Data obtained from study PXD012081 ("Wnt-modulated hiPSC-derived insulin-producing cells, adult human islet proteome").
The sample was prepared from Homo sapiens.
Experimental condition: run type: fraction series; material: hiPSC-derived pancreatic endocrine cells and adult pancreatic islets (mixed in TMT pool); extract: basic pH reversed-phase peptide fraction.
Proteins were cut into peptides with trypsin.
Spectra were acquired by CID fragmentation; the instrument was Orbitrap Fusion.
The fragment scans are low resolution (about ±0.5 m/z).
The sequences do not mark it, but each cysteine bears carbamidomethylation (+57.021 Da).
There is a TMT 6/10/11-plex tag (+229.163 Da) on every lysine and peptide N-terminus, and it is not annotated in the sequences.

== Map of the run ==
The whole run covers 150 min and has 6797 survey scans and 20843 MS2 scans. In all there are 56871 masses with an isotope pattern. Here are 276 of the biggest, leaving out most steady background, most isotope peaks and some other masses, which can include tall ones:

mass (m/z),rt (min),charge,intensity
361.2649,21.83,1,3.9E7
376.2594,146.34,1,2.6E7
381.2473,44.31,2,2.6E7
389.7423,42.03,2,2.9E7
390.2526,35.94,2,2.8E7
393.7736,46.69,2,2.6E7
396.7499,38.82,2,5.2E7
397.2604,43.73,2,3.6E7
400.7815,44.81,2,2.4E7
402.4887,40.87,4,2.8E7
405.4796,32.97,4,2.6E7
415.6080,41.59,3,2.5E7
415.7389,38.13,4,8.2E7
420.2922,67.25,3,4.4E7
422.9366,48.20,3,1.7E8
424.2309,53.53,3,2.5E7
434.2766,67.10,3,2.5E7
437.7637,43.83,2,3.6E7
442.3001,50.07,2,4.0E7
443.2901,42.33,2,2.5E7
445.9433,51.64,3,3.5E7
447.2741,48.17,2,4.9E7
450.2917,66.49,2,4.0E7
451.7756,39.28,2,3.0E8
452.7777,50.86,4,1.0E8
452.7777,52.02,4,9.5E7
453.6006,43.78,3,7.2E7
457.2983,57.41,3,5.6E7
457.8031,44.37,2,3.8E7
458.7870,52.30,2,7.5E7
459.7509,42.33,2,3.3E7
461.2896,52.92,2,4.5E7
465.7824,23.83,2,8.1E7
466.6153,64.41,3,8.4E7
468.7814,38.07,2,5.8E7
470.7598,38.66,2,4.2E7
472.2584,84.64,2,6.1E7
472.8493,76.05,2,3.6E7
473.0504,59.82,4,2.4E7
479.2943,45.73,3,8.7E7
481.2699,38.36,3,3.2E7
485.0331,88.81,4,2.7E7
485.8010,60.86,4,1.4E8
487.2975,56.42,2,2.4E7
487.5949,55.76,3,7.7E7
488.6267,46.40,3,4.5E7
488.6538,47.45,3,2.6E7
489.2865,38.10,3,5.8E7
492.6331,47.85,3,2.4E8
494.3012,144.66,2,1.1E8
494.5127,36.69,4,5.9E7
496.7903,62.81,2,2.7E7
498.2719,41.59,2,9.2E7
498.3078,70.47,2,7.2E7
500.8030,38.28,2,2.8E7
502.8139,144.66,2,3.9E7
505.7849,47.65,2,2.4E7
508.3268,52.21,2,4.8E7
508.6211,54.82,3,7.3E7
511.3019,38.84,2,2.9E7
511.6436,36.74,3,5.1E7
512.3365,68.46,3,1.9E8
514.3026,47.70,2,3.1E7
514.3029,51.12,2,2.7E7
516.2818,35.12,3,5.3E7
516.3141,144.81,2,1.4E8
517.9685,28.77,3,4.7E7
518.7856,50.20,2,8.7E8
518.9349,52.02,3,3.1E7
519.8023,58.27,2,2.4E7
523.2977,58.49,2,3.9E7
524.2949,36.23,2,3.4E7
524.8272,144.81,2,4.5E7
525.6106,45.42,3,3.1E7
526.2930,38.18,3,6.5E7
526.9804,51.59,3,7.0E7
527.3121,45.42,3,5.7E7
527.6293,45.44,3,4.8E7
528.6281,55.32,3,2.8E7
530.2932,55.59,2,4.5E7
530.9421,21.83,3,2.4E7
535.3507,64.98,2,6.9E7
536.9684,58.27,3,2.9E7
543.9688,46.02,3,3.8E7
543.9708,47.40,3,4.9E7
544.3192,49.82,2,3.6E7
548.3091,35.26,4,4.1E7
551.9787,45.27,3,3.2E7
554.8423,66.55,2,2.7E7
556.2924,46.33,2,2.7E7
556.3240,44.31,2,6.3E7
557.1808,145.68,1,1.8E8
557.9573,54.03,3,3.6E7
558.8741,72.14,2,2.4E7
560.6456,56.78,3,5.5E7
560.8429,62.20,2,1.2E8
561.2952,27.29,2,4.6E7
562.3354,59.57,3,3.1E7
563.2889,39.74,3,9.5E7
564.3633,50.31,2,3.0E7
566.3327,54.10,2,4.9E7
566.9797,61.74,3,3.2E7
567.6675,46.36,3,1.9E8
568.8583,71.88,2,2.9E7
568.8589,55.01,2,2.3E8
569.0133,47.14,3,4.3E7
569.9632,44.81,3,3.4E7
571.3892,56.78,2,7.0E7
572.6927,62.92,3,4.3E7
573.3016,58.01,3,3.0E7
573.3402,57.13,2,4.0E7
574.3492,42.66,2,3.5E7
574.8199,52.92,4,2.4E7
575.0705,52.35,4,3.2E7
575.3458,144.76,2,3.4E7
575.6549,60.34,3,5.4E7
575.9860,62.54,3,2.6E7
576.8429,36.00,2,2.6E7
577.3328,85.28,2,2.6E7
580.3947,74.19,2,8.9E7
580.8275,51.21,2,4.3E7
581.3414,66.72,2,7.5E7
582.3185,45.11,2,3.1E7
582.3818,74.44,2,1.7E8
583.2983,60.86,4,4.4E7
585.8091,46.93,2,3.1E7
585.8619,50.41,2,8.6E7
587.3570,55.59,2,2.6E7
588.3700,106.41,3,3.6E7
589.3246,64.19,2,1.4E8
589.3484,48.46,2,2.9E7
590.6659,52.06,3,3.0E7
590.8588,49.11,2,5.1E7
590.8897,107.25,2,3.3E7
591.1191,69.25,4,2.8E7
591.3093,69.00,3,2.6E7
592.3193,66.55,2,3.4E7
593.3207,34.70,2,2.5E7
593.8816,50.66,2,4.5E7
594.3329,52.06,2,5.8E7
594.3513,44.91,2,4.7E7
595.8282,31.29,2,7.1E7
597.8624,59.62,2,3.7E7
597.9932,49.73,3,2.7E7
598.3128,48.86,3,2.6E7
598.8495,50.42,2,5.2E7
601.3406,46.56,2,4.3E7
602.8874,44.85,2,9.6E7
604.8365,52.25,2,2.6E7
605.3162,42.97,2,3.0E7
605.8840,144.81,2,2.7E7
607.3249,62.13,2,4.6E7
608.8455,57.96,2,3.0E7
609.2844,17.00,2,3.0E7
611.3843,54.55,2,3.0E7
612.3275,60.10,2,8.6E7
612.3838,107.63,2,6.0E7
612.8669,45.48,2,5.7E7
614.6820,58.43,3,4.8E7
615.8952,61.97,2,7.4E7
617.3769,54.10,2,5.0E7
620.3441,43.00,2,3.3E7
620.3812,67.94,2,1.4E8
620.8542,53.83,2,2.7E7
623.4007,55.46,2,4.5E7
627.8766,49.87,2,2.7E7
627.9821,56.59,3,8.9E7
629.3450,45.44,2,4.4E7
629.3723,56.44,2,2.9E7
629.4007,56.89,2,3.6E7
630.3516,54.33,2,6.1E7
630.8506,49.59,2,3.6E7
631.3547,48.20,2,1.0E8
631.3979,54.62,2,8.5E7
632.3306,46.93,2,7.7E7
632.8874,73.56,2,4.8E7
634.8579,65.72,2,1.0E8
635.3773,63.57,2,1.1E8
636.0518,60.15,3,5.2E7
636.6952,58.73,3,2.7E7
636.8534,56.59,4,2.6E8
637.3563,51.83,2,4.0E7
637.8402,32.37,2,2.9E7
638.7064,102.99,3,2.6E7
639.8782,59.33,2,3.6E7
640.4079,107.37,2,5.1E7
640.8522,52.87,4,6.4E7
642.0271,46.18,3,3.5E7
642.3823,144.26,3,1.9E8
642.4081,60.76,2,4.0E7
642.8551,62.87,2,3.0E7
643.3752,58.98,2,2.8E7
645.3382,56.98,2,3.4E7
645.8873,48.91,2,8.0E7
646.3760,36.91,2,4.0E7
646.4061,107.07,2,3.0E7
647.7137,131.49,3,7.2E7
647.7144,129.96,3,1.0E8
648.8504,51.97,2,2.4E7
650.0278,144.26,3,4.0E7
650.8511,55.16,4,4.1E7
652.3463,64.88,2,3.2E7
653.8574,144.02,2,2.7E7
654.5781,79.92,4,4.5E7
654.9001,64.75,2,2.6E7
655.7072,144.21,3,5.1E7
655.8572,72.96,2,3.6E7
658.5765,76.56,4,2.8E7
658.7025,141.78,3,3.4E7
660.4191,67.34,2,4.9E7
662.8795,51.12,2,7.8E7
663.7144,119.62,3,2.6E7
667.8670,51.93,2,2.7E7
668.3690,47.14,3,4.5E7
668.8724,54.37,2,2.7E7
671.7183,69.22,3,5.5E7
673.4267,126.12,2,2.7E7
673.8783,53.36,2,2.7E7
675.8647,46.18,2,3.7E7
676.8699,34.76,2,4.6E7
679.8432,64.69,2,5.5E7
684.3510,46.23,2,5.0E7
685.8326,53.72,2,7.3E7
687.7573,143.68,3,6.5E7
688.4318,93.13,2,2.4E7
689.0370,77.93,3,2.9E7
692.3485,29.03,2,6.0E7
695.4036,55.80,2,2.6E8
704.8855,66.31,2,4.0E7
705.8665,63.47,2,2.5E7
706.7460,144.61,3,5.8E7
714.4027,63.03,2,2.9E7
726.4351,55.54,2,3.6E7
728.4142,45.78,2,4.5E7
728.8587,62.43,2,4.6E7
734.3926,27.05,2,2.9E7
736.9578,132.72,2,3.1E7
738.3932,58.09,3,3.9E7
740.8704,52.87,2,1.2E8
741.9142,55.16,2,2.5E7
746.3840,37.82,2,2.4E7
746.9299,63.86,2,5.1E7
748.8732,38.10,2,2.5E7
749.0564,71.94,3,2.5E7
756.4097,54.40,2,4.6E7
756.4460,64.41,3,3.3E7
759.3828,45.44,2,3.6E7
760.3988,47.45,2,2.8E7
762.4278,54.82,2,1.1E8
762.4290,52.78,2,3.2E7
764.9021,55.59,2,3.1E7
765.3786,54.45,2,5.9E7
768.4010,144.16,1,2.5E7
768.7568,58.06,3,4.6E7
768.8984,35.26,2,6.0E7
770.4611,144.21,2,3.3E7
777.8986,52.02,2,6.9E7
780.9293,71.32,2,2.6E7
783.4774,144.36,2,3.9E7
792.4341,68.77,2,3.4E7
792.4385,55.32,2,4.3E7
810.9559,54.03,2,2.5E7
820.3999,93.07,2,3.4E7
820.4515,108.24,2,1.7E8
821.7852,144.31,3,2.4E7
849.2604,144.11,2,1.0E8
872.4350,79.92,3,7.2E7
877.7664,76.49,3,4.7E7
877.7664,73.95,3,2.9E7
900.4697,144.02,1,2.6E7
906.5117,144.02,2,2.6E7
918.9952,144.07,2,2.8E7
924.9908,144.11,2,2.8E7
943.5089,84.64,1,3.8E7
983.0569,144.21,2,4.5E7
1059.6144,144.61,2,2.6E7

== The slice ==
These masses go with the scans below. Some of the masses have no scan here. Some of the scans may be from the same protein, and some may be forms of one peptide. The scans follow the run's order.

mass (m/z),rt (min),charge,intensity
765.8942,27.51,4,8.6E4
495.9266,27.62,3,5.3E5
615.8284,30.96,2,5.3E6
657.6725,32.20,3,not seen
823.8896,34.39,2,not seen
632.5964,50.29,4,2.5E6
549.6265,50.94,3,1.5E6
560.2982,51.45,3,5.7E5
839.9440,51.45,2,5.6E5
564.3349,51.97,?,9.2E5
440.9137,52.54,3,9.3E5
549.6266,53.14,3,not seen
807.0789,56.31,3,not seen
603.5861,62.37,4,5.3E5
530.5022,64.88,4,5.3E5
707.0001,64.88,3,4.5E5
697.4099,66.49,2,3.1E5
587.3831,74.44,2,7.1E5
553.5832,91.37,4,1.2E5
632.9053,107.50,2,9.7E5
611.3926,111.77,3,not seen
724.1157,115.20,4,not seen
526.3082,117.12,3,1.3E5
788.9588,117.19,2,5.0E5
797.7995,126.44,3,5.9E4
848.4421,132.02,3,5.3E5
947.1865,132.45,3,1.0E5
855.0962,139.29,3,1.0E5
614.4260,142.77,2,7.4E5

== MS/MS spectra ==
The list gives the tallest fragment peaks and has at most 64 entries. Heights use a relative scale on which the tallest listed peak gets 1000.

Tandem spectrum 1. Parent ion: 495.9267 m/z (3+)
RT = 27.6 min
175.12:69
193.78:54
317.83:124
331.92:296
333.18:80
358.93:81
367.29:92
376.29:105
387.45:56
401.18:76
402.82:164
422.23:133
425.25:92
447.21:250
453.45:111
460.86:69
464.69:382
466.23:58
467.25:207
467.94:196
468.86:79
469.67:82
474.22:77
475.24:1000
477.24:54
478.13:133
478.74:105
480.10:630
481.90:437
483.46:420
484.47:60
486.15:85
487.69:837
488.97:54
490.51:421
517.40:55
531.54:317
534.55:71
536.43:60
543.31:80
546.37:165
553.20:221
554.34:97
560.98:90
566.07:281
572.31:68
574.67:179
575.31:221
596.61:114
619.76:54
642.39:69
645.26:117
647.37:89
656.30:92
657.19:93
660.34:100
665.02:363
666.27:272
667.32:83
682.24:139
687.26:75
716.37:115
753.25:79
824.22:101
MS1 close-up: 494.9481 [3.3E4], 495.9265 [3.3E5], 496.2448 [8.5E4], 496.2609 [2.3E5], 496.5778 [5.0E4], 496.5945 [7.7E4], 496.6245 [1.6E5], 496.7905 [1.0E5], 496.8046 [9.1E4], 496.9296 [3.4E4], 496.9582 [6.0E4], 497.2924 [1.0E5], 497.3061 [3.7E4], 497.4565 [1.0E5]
Candidate: RFEAAEQSYR
Estimated confidence: firm, 99%
Source protein: Protein O-mannosyl-transferase TMTC4 (TMTC4, Q5T4D3)
Explained peaks: 531.54 b7++, 331.92 b3++, 553.20 y4+, 467.25 b6++, 574.67 b8++, 402.82 b5++, 682.24 y5+, 645.26 b3-NH3+, 716.37 b4-NH3+, 824.22 y7+, 554.34 y4+ isotope, 656.30 b9++, 425.25 y3+, 367.29 b4++, 753.25 y6+, 175.12 y1+, 477.24 y8++, 193.78 b1++

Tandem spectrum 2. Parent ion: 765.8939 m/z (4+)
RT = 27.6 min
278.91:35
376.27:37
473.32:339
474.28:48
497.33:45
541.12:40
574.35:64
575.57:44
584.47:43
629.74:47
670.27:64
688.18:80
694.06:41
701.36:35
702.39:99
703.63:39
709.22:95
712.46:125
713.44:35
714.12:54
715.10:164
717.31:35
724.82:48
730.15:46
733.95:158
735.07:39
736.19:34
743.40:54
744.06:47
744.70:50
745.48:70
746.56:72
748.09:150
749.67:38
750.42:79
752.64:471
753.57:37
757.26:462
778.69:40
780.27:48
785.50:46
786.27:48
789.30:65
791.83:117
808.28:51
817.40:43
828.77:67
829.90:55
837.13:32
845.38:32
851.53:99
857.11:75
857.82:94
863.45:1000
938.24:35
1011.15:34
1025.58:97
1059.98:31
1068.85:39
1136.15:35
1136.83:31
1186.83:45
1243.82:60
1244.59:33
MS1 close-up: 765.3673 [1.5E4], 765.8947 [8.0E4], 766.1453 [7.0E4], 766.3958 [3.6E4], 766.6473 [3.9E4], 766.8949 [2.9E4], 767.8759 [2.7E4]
Candidate: ASTSSSSSSSSNQQTEKETNTPK
Estimated confidence: firm, 99%
Source protein: Ubiquitin-conjugating enzyme E2 E1 (UBE2E1, P51965)
Explained peaks: 473.32 y2+, 1025.58 y14++, 750.42 b6+, 789.30 y5+, 574.35 y3+, 474.28 y2+ isotope, 376.27 y1+

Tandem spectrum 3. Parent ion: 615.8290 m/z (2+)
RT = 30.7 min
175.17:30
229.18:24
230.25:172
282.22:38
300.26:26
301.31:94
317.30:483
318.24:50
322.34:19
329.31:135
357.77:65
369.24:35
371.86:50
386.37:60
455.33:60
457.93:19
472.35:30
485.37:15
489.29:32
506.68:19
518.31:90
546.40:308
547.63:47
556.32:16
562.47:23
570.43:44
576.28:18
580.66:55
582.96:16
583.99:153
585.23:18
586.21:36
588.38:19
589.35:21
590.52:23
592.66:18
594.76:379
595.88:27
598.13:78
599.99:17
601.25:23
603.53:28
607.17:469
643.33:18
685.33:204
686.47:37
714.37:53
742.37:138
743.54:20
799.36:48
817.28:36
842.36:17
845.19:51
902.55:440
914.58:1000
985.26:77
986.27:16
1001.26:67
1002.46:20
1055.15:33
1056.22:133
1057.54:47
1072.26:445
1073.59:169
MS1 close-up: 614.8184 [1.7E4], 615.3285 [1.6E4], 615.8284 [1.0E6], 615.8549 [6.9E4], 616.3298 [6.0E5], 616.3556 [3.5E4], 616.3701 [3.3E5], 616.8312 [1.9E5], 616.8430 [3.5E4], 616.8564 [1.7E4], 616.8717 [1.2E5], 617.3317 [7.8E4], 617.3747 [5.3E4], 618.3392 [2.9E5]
Candidate: VGCPVGDAAR
Estimated confidence: firm, 99%
Source protein: Bile salt-activated lipase (CEL, P19835)
Explained peaks: 914.58 b7+, 317.30 y3+, 607.17 parent-H2O++, 902.55 y9+, 546.40 b3+, 685.33 y7+, 742.37 b5+, 329.31 b1+, 301.31 a1+, 518.31 a3+, 386.37 b2+, 799.36 b6+, 570.43 y6-H2O+, 686.47 y7+ isotope, 489.29 y5+, 175.17 y1+, 472.35 y5-NH3+, 300.26 y3-NH3+, 229.18 y2-NH3+, 743.54 b5+ isotope

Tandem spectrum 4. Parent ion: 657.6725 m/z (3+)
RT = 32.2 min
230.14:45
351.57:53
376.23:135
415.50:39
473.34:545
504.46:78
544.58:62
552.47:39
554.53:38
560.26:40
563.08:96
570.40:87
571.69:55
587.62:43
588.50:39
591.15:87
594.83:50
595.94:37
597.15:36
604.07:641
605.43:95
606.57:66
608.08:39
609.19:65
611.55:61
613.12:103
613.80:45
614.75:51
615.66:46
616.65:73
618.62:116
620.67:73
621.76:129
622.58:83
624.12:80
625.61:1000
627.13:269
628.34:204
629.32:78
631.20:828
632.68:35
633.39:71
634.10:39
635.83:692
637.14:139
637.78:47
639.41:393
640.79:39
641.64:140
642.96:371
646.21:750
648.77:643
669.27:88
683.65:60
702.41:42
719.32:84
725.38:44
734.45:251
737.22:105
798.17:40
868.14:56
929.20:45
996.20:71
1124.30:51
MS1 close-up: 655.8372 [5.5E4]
Candidate: EYSQMQQQNTQK
Estimated confidence: good, 90%
Source protein: PHD finger protein 10 (PHF10, Q8WUB8)
Explained peaks: 627.13 b8++, 734.45 b10++, 376.23 y1+, 737.22 b4+, 563.08 b7++, 605.43 y3+, 591.15 b3-H2O+, 719.32 y4+, 609.19 b3+, 702.41 y4-NH3+, 552.47 y7++

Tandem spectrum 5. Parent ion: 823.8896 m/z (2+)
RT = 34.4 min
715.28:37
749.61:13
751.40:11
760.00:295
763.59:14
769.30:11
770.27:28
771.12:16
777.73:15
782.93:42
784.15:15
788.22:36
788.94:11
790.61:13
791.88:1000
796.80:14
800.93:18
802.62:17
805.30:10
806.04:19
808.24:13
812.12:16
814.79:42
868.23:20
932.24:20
Candidate: LQEDTQYM[+15.9949]AM[+15.9949]R
Estimated confidence: tentative, 60%
Alternative assignments: none of these (tentative, 40%)
Source protein: DNA-binding protein RFX2 (RFX2, P48378), if the peptide is right
Explained peaks: 814.79 parent-H2O++, 715.28 b4+, 932.24 y7+

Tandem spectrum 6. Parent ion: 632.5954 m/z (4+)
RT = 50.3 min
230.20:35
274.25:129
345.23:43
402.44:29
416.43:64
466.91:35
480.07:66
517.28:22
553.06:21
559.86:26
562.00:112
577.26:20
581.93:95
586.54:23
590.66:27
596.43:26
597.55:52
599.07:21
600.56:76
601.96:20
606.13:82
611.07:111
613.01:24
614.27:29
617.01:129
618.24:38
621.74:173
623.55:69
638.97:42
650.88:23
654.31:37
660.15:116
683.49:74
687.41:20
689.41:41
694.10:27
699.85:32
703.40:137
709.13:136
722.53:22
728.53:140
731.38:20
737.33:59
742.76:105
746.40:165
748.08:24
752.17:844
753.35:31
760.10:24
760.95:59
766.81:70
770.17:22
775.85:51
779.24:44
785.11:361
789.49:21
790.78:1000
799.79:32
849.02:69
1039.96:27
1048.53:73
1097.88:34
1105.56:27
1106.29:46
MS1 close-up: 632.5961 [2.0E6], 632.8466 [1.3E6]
Candidate: DKETTENENTKFEVR
Estimated confidence: firm, 99%
Source protein: Secretogranin-1 (CHGB, P05060)
Explained peaks: 752.17 b13+++, 785.11 b14+++, 746.40 b13-H2O+++ or b13-NH3+++, 728.53 y14+++, 703.40 b8++, 709.13 b12+++, 274.25 y2+, 660.15 b11+++, 562.00 y7++, 581.93 b6++, 683.49 y9++, 849.02 y12++, 345.23 b1+, 638.97 b7++, 748.08 y10++

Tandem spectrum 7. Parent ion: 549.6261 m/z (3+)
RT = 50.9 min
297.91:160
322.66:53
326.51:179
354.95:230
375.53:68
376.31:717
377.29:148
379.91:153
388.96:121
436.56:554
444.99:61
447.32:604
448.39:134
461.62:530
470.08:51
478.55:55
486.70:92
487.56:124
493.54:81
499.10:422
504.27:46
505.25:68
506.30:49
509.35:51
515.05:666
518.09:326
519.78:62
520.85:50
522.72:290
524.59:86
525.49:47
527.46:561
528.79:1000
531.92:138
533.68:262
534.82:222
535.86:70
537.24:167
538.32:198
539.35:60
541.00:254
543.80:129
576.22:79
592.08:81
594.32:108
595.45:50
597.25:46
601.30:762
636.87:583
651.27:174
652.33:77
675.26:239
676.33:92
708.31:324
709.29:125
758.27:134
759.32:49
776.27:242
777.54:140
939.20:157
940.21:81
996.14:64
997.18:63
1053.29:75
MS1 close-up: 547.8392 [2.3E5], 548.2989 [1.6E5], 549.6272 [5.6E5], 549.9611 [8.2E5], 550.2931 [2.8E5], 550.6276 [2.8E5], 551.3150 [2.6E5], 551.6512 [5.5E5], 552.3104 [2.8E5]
Candidate: GGTMVTYGGM[+15.9949]AK
Estimated confidence: firm, 99%
Source protein: Enoyl-[acyl-carrier-protein] reductase, mitochondrial (MECR, Q9BV79)
Explained peaks: 376.31 y1+, 447.32 y2+, 527.46 b9++, 436.56 y6++, 499.10 b8++, 518.09 b9-H2O++, 708.31 y5+, 776.27 b6+, 675.26 b5+, 651.27 y4+, 939.20 b7+, 379.91 b6-H2O++, 377.29 y1+ isotope, 758.27 b6-H2O+, 448.39 y2+ isotope, 543.80 parent-H2O+++, 709.29 y5+ isotope, 388.96 b6++, 594.32 y3+, 676.33 b5+ isotope, 486.70 y7++, 940.21 b7+ isotope, 1053.29 b9+, 444.99 b3+, 470.08 b7++, 595.45 y3+ isotope, 759.32 b6-H2O+ isotope

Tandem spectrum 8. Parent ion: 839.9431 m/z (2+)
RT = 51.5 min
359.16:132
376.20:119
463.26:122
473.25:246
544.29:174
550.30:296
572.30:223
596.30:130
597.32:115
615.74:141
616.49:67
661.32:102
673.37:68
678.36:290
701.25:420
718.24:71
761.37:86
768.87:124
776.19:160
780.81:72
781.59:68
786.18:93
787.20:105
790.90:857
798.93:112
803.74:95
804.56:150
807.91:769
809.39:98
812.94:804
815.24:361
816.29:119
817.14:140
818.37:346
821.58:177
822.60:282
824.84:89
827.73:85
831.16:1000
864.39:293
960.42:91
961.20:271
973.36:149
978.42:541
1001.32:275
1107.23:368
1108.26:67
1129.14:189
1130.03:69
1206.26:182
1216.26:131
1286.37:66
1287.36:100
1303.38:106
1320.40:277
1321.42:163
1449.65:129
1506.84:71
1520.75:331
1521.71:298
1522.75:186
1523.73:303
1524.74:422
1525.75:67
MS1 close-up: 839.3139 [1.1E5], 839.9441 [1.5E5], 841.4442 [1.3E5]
Candidate: ENVENWQSSK
Estimated confidence: firm, 99%
Source protein: Pre-mRNA cleavage complex 2 protein Pcf11 (PCF11, O94913)
Explained peaks: 831.16 parent-H2O++, 978.42 y6+, 701.25 b4+, 1107.23 y7+, 815.24 b5+, 550.30 y3+, 864.39 y5+, 678.36 y4+, 1320.40 y9+, 1001.32 b6+, 473.25 b2+, 572.30 b3+, 544.29 a3+, 1321.42 y9+ isotope, 359.16 b1+, 463.26 y2+, 376.20 y1+, 816.29 b5+ isotope, 1303.38 b9+, 661.32 y4-NH3+ or y9++, 960.42 y6-H2O+, 673.37 a4+, 1108.26 y7+ isotope, 1286.37 b9-NH3+

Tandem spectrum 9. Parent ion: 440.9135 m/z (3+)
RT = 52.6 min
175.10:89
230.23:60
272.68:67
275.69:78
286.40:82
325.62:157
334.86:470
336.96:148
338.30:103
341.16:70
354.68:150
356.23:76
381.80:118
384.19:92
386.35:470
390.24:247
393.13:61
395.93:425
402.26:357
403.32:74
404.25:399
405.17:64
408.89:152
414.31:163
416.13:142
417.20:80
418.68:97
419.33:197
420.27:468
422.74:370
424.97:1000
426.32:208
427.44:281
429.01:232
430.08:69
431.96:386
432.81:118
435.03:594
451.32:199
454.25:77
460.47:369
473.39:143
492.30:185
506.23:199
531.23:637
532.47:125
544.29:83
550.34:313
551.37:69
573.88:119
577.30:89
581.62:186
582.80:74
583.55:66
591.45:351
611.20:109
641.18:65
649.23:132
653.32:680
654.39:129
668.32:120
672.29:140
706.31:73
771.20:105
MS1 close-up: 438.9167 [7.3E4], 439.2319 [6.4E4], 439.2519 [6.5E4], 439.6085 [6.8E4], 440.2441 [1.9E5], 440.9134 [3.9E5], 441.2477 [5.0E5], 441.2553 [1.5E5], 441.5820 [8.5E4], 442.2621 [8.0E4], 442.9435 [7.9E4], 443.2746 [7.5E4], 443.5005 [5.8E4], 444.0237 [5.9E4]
Candidate: YLFHEVQR
Estimated confidence: firm, 99%
Source protein: E3 ubiquitin-protein ligase AMFR (AMFR, Q9UKV5)
Explained peaks: 653.32 b3+, 531.23 y4+, 435.03 parent-H2O+++, 334.86 y5++, 395.93 b4++, 460.47 b5++, 402.26 y3+, 451.32 b5-H2O++, 506.23 b2+, 654.39 b3+ isotope, 668.32 y5+, 573.88 b7++, 384.19 y3-H2O+, 175.10 y1+, 403.32 y3+ isotope, 272.68 y6+++, 393.13 b1+

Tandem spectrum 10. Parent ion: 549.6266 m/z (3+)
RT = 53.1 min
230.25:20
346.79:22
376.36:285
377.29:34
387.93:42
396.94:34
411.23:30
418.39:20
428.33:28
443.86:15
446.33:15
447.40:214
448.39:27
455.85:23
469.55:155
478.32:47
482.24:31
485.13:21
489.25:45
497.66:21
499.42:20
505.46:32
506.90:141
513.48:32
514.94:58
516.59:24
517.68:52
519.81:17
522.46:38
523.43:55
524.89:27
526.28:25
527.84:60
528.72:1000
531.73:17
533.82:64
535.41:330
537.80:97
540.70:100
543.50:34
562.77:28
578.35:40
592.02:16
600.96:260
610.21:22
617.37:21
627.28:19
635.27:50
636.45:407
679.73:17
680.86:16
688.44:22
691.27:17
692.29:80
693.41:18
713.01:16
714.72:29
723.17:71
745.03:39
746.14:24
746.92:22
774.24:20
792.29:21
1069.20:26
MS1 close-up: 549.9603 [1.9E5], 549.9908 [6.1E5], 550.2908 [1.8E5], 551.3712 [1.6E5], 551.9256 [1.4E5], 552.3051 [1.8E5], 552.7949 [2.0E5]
Candidate: GGTM[+15.9949]VTYGGMAK
Estimated confidence: firm, 99%
Source protein: Enoyl-[acyl-carrier-protein] reductase, mitochondrial (MECR, Q9BV79)
Explained peaks: 528.72 y8++, 636.45 b11++, 535.41 b9++, 376.36 y1+, 600.96 b10++, 447.40 y2+, 506.90 b8++, 692.29 y5+, 635.27 y4+, 478.32 b7++, 578.35 y3+, 396.94 b6++, 377.29 y1+ isotope, 448.39 y2+ isotope, 617.37 y4-H2O+, 792.29 b6+, 693.41 y5+ isotope

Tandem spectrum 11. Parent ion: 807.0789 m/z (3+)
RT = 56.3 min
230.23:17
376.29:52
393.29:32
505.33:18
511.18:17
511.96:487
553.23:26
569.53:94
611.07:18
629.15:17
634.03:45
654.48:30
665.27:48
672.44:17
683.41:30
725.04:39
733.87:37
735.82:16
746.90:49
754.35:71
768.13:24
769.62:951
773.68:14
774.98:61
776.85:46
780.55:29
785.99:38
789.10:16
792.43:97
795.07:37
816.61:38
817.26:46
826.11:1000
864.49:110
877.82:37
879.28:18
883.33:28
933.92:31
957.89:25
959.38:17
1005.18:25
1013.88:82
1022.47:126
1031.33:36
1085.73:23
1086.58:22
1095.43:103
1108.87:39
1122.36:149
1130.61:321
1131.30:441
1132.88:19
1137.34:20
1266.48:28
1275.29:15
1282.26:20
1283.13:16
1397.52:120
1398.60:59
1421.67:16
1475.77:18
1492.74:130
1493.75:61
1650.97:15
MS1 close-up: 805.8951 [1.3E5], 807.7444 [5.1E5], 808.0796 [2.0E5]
Candidate: YCTDPSTVEDKCEK
Estimated confidence: good, 90%
Source protein: Isoform Alpha of Pancreatic secretory granule membrane major glycoprotein GP2 (GP2, P55259-3)
Explained peaks: 826.11 y10++, 511.96 y4++, 1022.47 y4+ or b13++, 1397.52 b10+, 569.53 y5++, 1398.60 b10+ isotope, 376.29 y1+, 665.27 y3+, 634.03 y6++, 725.04 y8-H2O++, 733.87 y8++, 877.82 b11++, 393.29 b1+, 933.92 y12++, 683.41 y7++, 654.48 b3+, 1266.48 y6+, 883.33 y11++, 553.23 b2+, 957.89 b12++

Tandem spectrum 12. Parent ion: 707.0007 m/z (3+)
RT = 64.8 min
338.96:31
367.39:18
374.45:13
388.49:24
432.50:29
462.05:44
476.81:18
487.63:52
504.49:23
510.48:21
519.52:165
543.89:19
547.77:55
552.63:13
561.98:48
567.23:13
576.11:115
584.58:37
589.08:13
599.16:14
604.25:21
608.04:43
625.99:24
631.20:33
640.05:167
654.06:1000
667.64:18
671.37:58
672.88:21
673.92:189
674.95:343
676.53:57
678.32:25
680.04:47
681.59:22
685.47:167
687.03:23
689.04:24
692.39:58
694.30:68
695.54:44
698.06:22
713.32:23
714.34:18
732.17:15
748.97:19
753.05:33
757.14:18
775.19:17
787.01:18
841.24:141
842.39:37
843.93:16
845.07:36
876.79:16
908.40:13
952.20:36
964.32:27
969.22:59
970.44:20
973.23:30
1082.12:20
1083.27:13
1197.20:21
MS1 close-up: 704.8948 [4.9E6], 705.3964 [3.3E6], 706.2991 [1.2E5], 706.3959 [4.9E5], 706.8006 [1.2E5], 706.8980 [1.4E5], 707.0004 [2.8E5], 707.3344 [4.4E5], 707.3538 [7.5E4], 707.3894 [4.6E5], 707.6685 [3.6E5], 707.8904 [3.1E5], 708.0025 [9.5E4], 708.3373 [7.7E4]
Candidate: HHGDVM[+15.9949]DLQFFDQER
Estimated confidence: firm, 99%
Source protein: Nucleoporin Nup43 (NUP43, Q8NFH3)
Explained peaks: 640.05 b9++, 519.52 b7++, 841.24 y6+, 576.11 b8++, 694.30 y5+, 842.39 y6+ isotope, 672.88 y10++

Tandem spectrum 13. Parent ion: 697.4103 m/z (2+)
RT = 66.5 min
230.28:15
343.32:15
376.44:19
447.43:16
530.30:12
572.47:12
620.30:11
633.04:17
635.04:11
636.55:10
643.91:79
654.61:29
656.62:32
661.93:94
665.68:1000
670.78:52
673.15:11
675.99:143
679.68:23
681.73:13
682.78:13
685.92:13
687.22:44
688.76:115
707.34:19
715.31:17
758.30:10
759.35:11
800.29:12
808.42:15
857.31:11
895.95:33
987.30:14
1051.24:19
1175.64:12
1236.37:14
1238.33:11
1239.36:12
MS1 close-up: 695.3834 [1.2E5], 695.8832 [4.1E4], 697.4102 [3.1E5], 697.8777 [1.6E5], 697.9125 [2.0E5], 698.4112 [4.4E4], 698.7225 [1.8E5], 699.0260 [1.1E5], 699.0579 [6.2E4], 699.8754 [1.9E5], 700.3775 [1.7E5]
Candidate: ITQDLM[+15.9949]AK
Estimated confidence: good, 90%
Source protein: Splicing factor, suppressor of white-apricot homolog (SFSWAP, Q12872)
Explained peaks: 687.22 b4+

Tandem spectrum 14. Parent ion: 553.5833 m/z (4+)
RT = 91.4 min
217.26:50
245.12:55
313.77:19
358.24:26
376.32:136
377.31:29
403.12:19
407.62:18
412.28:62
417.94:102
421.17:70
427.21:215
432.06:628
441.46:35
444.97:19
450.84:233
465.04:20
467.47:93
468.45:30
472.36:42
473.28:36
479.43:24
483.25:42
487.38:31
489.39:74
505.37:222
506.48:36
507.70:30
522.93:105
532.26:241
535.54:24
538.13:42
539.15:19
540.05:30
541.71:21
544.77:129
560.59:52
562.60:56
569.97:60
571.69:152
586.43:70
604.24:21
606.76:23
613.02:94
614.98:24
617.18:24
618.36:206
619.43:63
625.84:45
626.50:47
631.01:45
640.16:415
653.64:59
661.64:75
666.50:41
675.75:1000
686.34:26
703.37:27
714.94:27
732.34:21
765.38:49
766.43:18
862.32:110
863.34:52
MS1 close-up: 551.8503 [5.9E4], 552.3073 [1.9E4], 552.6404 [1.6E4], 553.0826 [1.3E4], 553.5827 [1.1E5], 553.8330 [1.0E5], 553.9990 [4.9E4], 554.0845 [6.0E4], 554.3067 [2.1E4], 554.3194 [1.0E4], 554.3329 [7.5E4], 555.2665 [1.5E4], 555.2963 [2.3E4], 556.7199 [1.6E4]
Candidate: KNIEPTHAPFIEK
Estimated confidence: firm, 99%
Source protein: Microtubule-actin cross-linking factor 1, isoforms 1/2/3/4/5 (MACF1, Q9UPN3)
Explained peaks: 675.75 b8++, 432.06 y5++, 640.16 b7++, 532.26 b10+++, 450.84 b8+++, 505.37 y2+, 427.21 b7+++, 618.36 y3+, 571.69 b6++, 376.32 y1+, 862.32 y5+, 613.02 b12+++, 467.47 y6++, 586.43 y8++, 619.43 y3+ isotope, 863.34 y5+ isotope, 765.38 y4+, 506.48 y2+ isotope, 377.31 y1+ isotope, 766.43 y4+ isotope

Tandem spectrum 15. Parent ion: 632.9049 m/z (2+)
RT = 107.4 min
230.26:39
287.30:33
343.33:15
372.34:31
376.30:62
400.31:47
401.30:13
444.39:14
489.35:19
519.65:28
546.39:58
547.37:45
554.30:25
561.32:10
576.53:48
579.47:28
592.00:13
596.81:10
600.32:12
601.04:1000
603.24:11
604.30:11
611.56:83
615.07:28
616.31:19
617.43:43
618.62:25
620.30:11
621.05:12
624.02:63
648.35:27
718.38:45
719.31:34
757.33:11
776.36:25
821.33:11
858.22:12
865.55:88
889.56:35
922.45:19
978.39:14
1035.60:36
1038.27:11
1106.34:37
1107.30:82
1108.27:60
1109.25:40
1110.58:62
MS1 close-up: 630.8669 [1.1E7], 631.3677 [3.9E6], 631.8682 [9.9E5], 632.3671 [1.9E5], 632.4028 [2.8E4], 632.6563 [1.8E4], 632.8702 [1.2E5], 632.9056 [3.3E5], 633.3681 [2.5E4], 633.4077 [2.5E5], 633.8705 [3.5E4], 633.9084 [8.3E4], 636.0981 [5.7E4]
Candidate: GIFTAGLK
Estimated confidence: firm, 99%
Source protein: Isoform 3 of Phosphatidate cytidylyltransferase, mitochondrial (TAMM41, Q96BW9-3)
Explained peaks: 865.55 y6+, 624.02 parent-H2O++, 376.30 y1+, 546.39 y3+, 400.31 b2+, 547.37 b3+, 718.38 y5+, 617.43 y4+, 889.56 b7+, 287.30 b1+, 372.34 a2+, 648.35 b4+, 776.36 b6+, 489.35 y2+, 401.30 b2+ isotope

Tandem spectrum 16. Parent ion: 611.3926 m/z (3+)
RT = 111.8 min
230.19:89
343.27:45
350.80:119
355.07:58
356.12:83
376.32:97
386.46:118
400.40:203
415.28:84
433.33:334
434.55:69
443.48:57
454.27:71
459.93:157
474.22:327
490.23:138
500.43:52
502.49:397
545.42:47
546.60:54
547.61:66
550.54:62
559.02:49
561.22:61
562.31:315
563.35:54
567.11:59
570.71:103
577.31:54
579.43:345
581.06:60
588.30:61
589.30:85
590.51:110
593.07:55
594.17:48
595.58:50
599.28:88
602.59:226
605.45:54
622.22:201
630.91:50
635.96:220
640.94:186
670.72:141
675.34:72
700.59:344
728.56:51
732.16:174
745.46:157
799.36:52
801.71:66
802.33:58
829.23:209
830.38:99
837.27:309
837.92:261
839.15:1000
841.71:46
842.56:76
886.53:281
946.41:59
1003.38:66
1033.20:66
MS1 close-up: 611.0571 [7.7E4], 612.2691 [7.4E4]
Candidate: IKVFGPGIEGK
Estimated confidence: firm, 99%
Source protein: Filamin-B (FLNB, O75369)
Explained peaks: 502.49 b5++, 579.43 b7++, 700.59 b2+ or b9++, 433.33 y2+, 474.22 b4++, 562.31 y3+, 886.53 y7+, 635.96 b8++, 400.40 b3++, 745.46 y10++, 350.80 b2++, 570.71 b7-H2O++ or b7-NH3++, 376.32 y1+, 415.28 y6++ or y2-H2O+, 675.34 y4+, 567.11 y9++, 563.35 y3+ isotope, 343.27 b1+

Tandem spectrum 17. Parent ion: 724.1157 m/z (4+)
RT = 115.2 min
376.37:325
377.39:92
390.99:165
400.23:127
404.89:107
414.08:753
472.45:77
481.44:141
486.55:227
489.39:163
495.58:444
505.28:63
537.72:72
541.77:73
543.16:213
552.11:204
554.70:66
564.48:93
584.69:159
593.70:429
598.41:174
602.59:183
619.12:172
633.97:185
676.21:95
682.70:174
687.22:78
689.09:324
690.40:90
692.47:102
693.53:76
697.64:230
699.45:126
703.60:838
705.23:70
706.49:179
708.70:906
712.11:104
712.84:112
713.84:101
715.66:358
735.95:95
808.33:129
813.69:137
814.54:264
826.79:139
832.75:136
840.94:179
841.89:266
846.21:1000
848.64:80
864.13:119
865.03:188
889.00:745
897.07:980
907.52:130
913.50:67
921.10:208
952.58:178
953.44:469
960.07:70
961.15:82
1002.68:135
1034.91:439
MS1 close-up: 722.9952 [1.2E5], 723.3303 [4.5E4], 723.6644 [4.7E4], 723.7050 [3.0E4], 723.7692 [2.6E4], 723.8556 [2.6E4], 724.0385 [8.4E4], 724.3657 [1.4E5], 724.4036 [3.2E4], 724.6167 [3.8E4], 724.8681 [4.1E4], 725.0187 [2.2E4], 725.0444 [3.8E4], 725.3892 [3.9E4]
Candidate: ICAN[+0.9840]HYITPMM[+15.9949]ELKPNAGSDR
Estimated confidence: tentative, 50%
Alternative assignments: ICAN[+0.9840]HYITPM[+15.9949]MELKPNAGSDR (tentative, 45%)
Source protein: Ran-specific GTPase-activating protein (RANBP1, P43487)
Explained peaks for the first candidate: 846.21 y13++, 414.08 b5++, 953.44 y15++, 495.58 b6++, 1034.91 y16++, 602.59 b8++, 619.12 y6+, 808.33 b5-H2O+, 735.95 y17+++, 505.28 y5+

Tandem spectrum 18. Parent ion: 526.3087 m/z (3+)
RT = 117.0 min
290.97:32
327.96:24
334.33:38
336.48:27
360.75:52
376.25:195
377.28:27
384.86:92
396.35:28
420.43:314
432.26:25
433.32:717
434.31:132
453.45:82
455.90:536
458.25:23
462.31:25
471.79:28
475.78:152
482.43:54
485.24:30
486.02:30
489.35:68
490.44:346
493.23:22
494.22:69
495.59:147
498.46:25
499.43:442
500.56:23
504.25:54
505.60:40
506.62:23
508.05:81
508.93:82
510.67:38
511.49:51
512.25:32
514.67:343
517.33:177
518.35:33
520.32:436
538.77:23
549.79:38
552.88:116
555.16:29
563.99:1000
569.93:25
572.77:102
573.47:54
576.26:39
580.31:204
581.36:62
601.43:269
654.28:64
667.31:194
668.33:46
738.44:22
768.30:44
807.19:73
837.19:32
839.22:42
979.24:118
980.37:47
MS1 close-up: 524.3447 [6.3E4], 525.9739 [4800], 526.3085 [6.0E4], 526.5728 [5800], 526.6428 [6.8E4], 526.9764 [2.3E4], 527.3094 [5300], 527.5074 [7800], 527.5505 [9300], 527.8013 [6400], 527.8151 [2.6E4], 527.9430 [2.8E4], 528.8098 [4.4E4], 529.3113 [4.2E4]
Candidate: LDPVNAASFGK
Estimated confidence: firm, 99%
Source protein: DNA-binding protein RFX2 (RFX2, P48378) (or a close relative)
Explained peaks: 563.99 b9-H2O++, 433.32 y2+, 455.90 b7++, 499.43 b8++, 520.32 parent-H2O+++, 490.44 b8-H2O++, 420.43 b6++, 601.43 b10++, 580.31 y3+, 376.25 y1+, 667.31 y4+, 434.31 y2+ isotope, 572.77 b9++, 384.86 b5++, 453.45 y7-H2O++, 654.28 b4+, 581.36 y3+ isotope, 668.33 y4+ isotope, 768.30 b5+, 555.16 b3+, 377.28 y1+ isotope, 462.31 y7++, 458.25 b2+, 738.44 y5+

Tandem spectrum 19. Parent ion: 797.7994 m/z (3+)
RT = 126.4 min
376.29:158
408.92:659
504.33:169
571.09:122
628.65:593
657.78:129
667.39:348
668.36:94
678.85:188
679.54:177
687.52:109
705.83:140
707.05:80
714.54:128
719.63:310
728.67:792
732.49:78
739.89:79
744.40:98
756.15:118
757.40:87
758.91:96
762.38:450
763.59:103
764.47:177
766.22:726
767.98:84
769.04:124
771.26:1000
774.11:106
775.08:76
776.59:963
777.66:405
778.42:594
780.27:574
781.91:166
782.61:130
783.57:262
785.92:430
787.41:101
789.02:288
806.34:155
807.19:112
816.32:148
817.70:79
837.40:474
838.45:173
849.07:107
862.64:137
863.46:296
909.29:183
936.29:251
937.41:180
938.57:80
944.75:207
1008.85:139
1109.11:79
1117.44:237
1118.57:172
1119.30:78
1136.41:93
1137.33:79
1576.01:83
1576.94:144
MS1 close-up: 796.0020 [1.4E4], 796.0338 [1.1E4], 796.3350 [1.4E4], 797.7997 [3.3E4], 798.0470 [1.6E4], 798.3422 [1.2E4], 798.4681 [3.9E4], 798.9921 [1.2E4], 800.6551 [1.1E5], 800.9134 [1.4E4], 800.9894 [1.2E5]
Candidate: NKDPLNDTVVGLYQK
Estimated confidence: firm, 99%
Source protein: Myosin-8 (MYH8, P13535)
Explained peaks: 728.67 b9++, 408.92 b3++, 778.42 b10++, 628.65 b7++, 780.27 y4+, 837.40 y5+, 762.38 y4-H2O+, 667.39 y3+, 863.46 b12++, 936.29 y6+, 944.75 b13++, 678.85 b8++, 937.41 y6+ isotope, 838.45 y5+ isotope, 504.33 y2+, 376.29 y1+, 806.34 b11++, 816.32 b3+, 1008.85 b14++, 769.04 b10-H2O++, 571.09 b6++, 668.36 y3+ isotope, 1136.41 y8+, 739.89 y11++, 1137.33 y8+ isotope

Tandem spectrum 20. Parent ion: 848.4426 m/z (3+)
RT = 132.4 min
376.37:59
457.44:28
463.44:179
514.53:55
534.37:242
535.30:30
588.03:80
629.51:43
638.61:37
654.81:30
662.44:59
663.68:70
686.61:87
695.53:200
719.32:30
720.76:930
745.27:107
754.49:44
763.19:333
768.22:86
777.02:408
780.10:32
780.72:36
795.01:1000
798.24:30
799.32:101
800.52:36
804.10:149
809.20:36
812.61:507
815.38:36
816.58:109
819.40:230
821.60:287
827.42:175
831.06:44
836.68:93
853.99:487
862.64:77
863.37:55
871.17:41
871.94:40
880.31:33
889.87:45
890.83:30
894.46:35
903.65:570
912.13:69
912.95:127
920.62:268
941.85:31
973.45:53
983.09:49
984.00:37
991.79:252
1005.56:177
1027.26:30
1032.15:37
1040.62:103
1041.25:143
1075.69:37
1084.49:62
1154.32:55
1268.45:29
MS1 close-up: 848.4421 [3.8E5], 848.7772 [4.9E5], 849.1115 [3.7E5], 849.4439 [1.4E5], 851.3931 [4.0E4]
Candidate: LFTAHNNM[+15.9949]TNYATVWASK
Estimated confidence: firm, 99%
Source protein: ATP-dependent RNA helicase A (DHX9, Q08211)
Explained peaks: 720.76 y4+, 903.65 b14-H2O++ or y6-NH3+, 812.61 b12++, 853.99 b13-H2O++, 777.02 b11++, 920.62 y6+, 991.79 y7+, 534.37 y3+, 819.40 y5+, 695.53 b10++, 463.44 y2+, 1005.56 b15++, 1041.25 b16++, 912.95 b14++, 799.32 b5+, 686.61 b10-H2O++, 768.22 b11-H2O++, 588.03 b8++, 662.44 b4+, 376.37 y1+, 514.53 b7++, 638.61 b9++, 800.52 b5+ isotope, 535.30 y3+ isotope, 457.44 b6++

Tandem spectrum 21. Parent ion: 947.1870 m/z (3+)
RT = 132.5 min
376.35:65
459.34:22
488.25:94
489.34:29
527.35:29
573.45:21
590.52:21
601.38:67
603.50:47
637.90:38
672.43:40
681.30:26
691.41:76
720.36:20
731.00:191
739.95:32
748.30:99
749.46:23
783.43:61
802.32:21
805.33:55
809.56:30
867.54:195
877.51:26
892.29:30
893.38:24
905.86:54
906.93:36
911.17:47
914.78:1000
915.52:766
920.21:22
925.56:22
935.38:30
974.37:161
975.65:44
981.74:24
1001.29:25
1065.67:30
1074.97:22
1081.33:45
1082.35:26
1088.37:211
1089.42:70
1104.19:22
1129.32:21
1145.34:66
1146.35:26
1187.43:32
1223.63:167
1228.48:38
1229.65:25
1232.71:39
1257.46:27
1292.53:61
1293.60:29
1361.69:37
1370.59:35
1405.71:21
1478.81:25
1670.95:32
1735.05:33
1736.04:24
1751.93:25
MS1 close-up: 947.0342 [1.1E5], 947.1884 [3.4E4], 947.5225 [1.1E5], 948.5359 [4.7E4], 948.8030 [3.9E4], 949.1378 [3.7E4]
Candidate: TPVFQSSQTSSVSSVNPSVTTIK
Estimated confidence: firm, 99%
Source protein: Golgin subfamily A member 5 (GOLGA5, Q8TBA6)
Explained peaks: 1088.37 y8+, 867.54 b15-H2O++, 731.00 y12++ or b12-H2O++, 1223.63 b22-H2O++, 974.37 y7+, 488.25 y7++, 691.41 y4+, 1089.42 y8+ isotope, 376.35 y1+, 783.43 b13++, 1292.53 b10+, 1232.71 b22++, 1361.69 y11+, 739.95 b12++, 527.35 b3+, 1293.60 b10+ isotope, 877.51 y6+, 1751.93 b15+, 1478.81 b12+, 802.32 b5+

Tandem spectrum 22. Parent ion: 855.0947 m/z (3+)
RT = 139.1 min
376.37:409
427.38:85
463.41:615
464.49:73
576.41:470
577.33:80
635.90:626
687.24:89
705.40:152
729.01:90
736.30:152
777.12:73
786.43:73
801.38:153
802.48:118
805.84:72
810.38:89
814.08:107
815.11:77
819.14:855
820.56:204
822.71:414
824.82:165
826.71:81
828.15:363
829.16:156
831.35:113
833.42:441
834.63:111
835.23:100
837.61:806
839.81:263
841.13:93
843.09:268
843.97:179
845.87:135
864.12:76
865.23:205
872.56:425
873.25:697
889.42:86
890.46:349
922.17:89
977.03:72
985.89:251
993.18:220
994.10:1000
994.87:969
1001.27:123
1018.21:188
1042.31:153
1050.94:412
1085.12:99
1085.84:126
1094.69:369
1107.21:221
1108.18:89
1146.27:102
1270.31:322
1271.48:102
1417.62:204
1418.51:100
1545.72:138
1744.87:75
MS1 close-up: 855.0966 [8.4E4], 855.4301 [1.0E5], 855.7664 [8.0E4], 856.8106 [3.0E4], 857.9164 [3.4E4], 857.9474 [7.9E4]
Candidate: YDDIEGANYFQQANELSK
Estimated confidence: firm, 99%
Source protein: NADH-ubiquinone oxidoreductase 75 kDa subunit, mitochondrial (NDUFS1, P28331)
Explained peaks: 994.10 b15++, 819.14 y5+, 837.61 b12++, 873.25 b13++, 635.90 b9++, 463.41 y2+, 576.41 y3+, 1050.94 b16++, 376.37 y1+, 1094.69 b17++, 828.15 b12-H2O++, 890.46 y6+, 1270.31 b9+, 1107.21 b8+, 993.18 b7+, 865.23 b5+, 1417.62 b10+, 801.38 y5-H2O+, 705.40 y4+, 736.30 b4+, 1545.72 b11+, 1271.48 b9+ isotope, 1418.51 b10+ isotope, 729.01 y10++, 922.17 b6+, 687.24 y4-H2O+, 1108.18 b8+ isotope, 577.33 y3+ isotope, 864.12 b13-H2O++, 1744.87 b13+, 464.49 y2+ isotope

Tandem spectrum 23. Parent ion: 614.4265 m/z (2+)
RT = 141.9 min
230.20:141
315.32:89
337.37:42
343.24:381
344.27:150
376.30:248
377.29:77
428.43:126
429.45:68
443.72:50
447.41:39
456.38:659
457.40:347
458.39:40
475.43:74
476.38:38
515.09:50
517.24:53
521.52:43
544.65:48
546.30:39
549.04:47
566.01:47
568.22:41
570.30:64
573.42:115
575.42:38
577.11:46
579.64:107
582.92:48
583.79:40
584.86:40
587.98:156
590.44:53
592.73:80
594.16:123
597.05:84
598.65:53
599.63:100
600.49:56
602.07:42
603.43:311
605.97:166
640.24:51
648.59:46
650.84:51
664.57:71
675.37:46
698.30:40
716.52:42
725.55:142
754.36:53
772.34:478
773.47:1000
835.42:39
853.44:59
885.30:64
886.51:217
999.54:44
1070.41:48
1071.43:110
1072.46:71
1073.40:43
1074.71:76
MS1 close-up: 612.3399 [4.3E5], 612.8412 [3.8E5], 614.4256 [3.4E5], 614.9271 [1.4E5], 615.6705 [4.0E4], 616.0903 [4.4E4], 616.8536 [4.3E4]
Candidate: LIPSLVK
Estimated confidence: good, 85%
Alternative assignments: none of these (speculative, 15%)
Source protein: REST corepressor 2 (RCOR2, Q8IZ40)
Explained peaks: 456.38 b2+, 772.34 y5+, 343.24 b1+, 376.30 y1+, 725.55 a5+, 428.43 a2+, 315.32 a1+, 377.29 y1+ isotope, 475.43 y2+, 675.37 y4+

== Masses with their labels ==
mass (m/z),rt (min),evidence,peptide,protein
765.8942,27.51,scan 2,ASTSSSSSSSSNQQTEKETNTPK,UBE2E1
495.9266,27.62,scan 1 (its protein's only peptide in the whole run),RFEAAEQSYR,TMTC4 (rests on one peptide)
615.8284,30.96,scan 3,VGCPVGDAAR,CEL
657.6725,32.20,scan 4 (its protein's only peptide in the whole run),EYSQMQQQNTQK,PHF10 (rests on one peptide)
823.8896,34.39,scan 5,LQEDTQYM[+15.9949]AM[+15.9949]R (uncertain),"RFX2, if the peptide is right"
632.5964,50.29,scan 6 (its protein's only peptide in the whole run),DKETTENENTKFEVR,CHGB (rests on one peptide)
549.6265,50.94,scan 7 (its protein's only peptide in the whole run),GGTMVTYGGM[+15.9949]AK,MECR (rests on one peptide)
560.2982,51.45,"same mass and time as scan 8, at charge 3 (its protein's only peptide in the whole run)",ENVENWQSSK,PCF11 (rests on one peptide)
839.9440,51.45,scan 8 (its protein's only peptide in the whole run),ENVENWQSSK,PCF11 (rests on one peptide)
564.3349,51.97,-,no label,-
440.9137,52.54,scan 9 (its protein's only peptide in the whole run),YLFHEVQR,AMFR (rests on one peptide)
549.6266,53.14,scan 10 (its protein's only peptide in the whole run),GGTM[+15.9949]VTYGGMAK,MECR (rests on one peptide)
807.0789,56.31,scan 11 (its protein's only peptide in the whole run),YCTDPSTVEDKCEK,GP2 (rests on one peptide)
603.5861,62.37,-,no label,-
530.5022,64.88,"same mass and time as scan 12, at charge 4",HHGDVM[+15.9949]DLQFFDQER,NUP43
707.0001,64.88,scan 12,HHGDVM[+15.9949]DLQFFDQER,NUP43
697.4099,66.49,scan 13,ITQDLM[+15.9949]AK,SFSWAP
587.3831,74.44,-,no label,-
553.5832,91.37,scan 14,KNIEPTHAPFIEK,MACF1
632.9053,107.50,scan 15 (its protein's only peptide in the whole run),GIFTAGLK,TAMM41 (rests on one peptide)
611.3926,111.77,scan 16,IKVFGPGIEGK,FLNB
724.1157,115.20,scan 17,ICAN[+0.9840]HYITPMM[+15.9949]ELKPNAGSDR (site uncertain),RANBP1
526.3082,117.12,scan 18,LDPVNAASFGK,RFX2 (or a close relative)
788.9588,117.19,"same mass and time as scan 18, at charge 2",LDPVNAASFGK,RFX2 (or a close relative)
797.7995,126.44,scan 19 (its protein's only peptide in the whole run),NKDPLNDTVVGLYQK,MYH8 (rests on one peptide)
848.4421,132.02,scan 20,LFTAHNNM[+15.9949]TNYATVWASK,DHX9
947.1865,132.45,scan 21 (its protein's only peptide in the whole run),TPVFQSSQTSSVSSVNPSVTTIK,GOLGA5 (rests on one peptide)
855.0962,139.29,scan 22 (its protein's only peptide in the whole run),YDDIEGANYFQQANELSK,NDUFS1 (rests on one peptide)
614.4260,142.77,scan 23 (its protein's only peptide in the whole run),LIPSLVK,RCOR2 (rests on one peptide)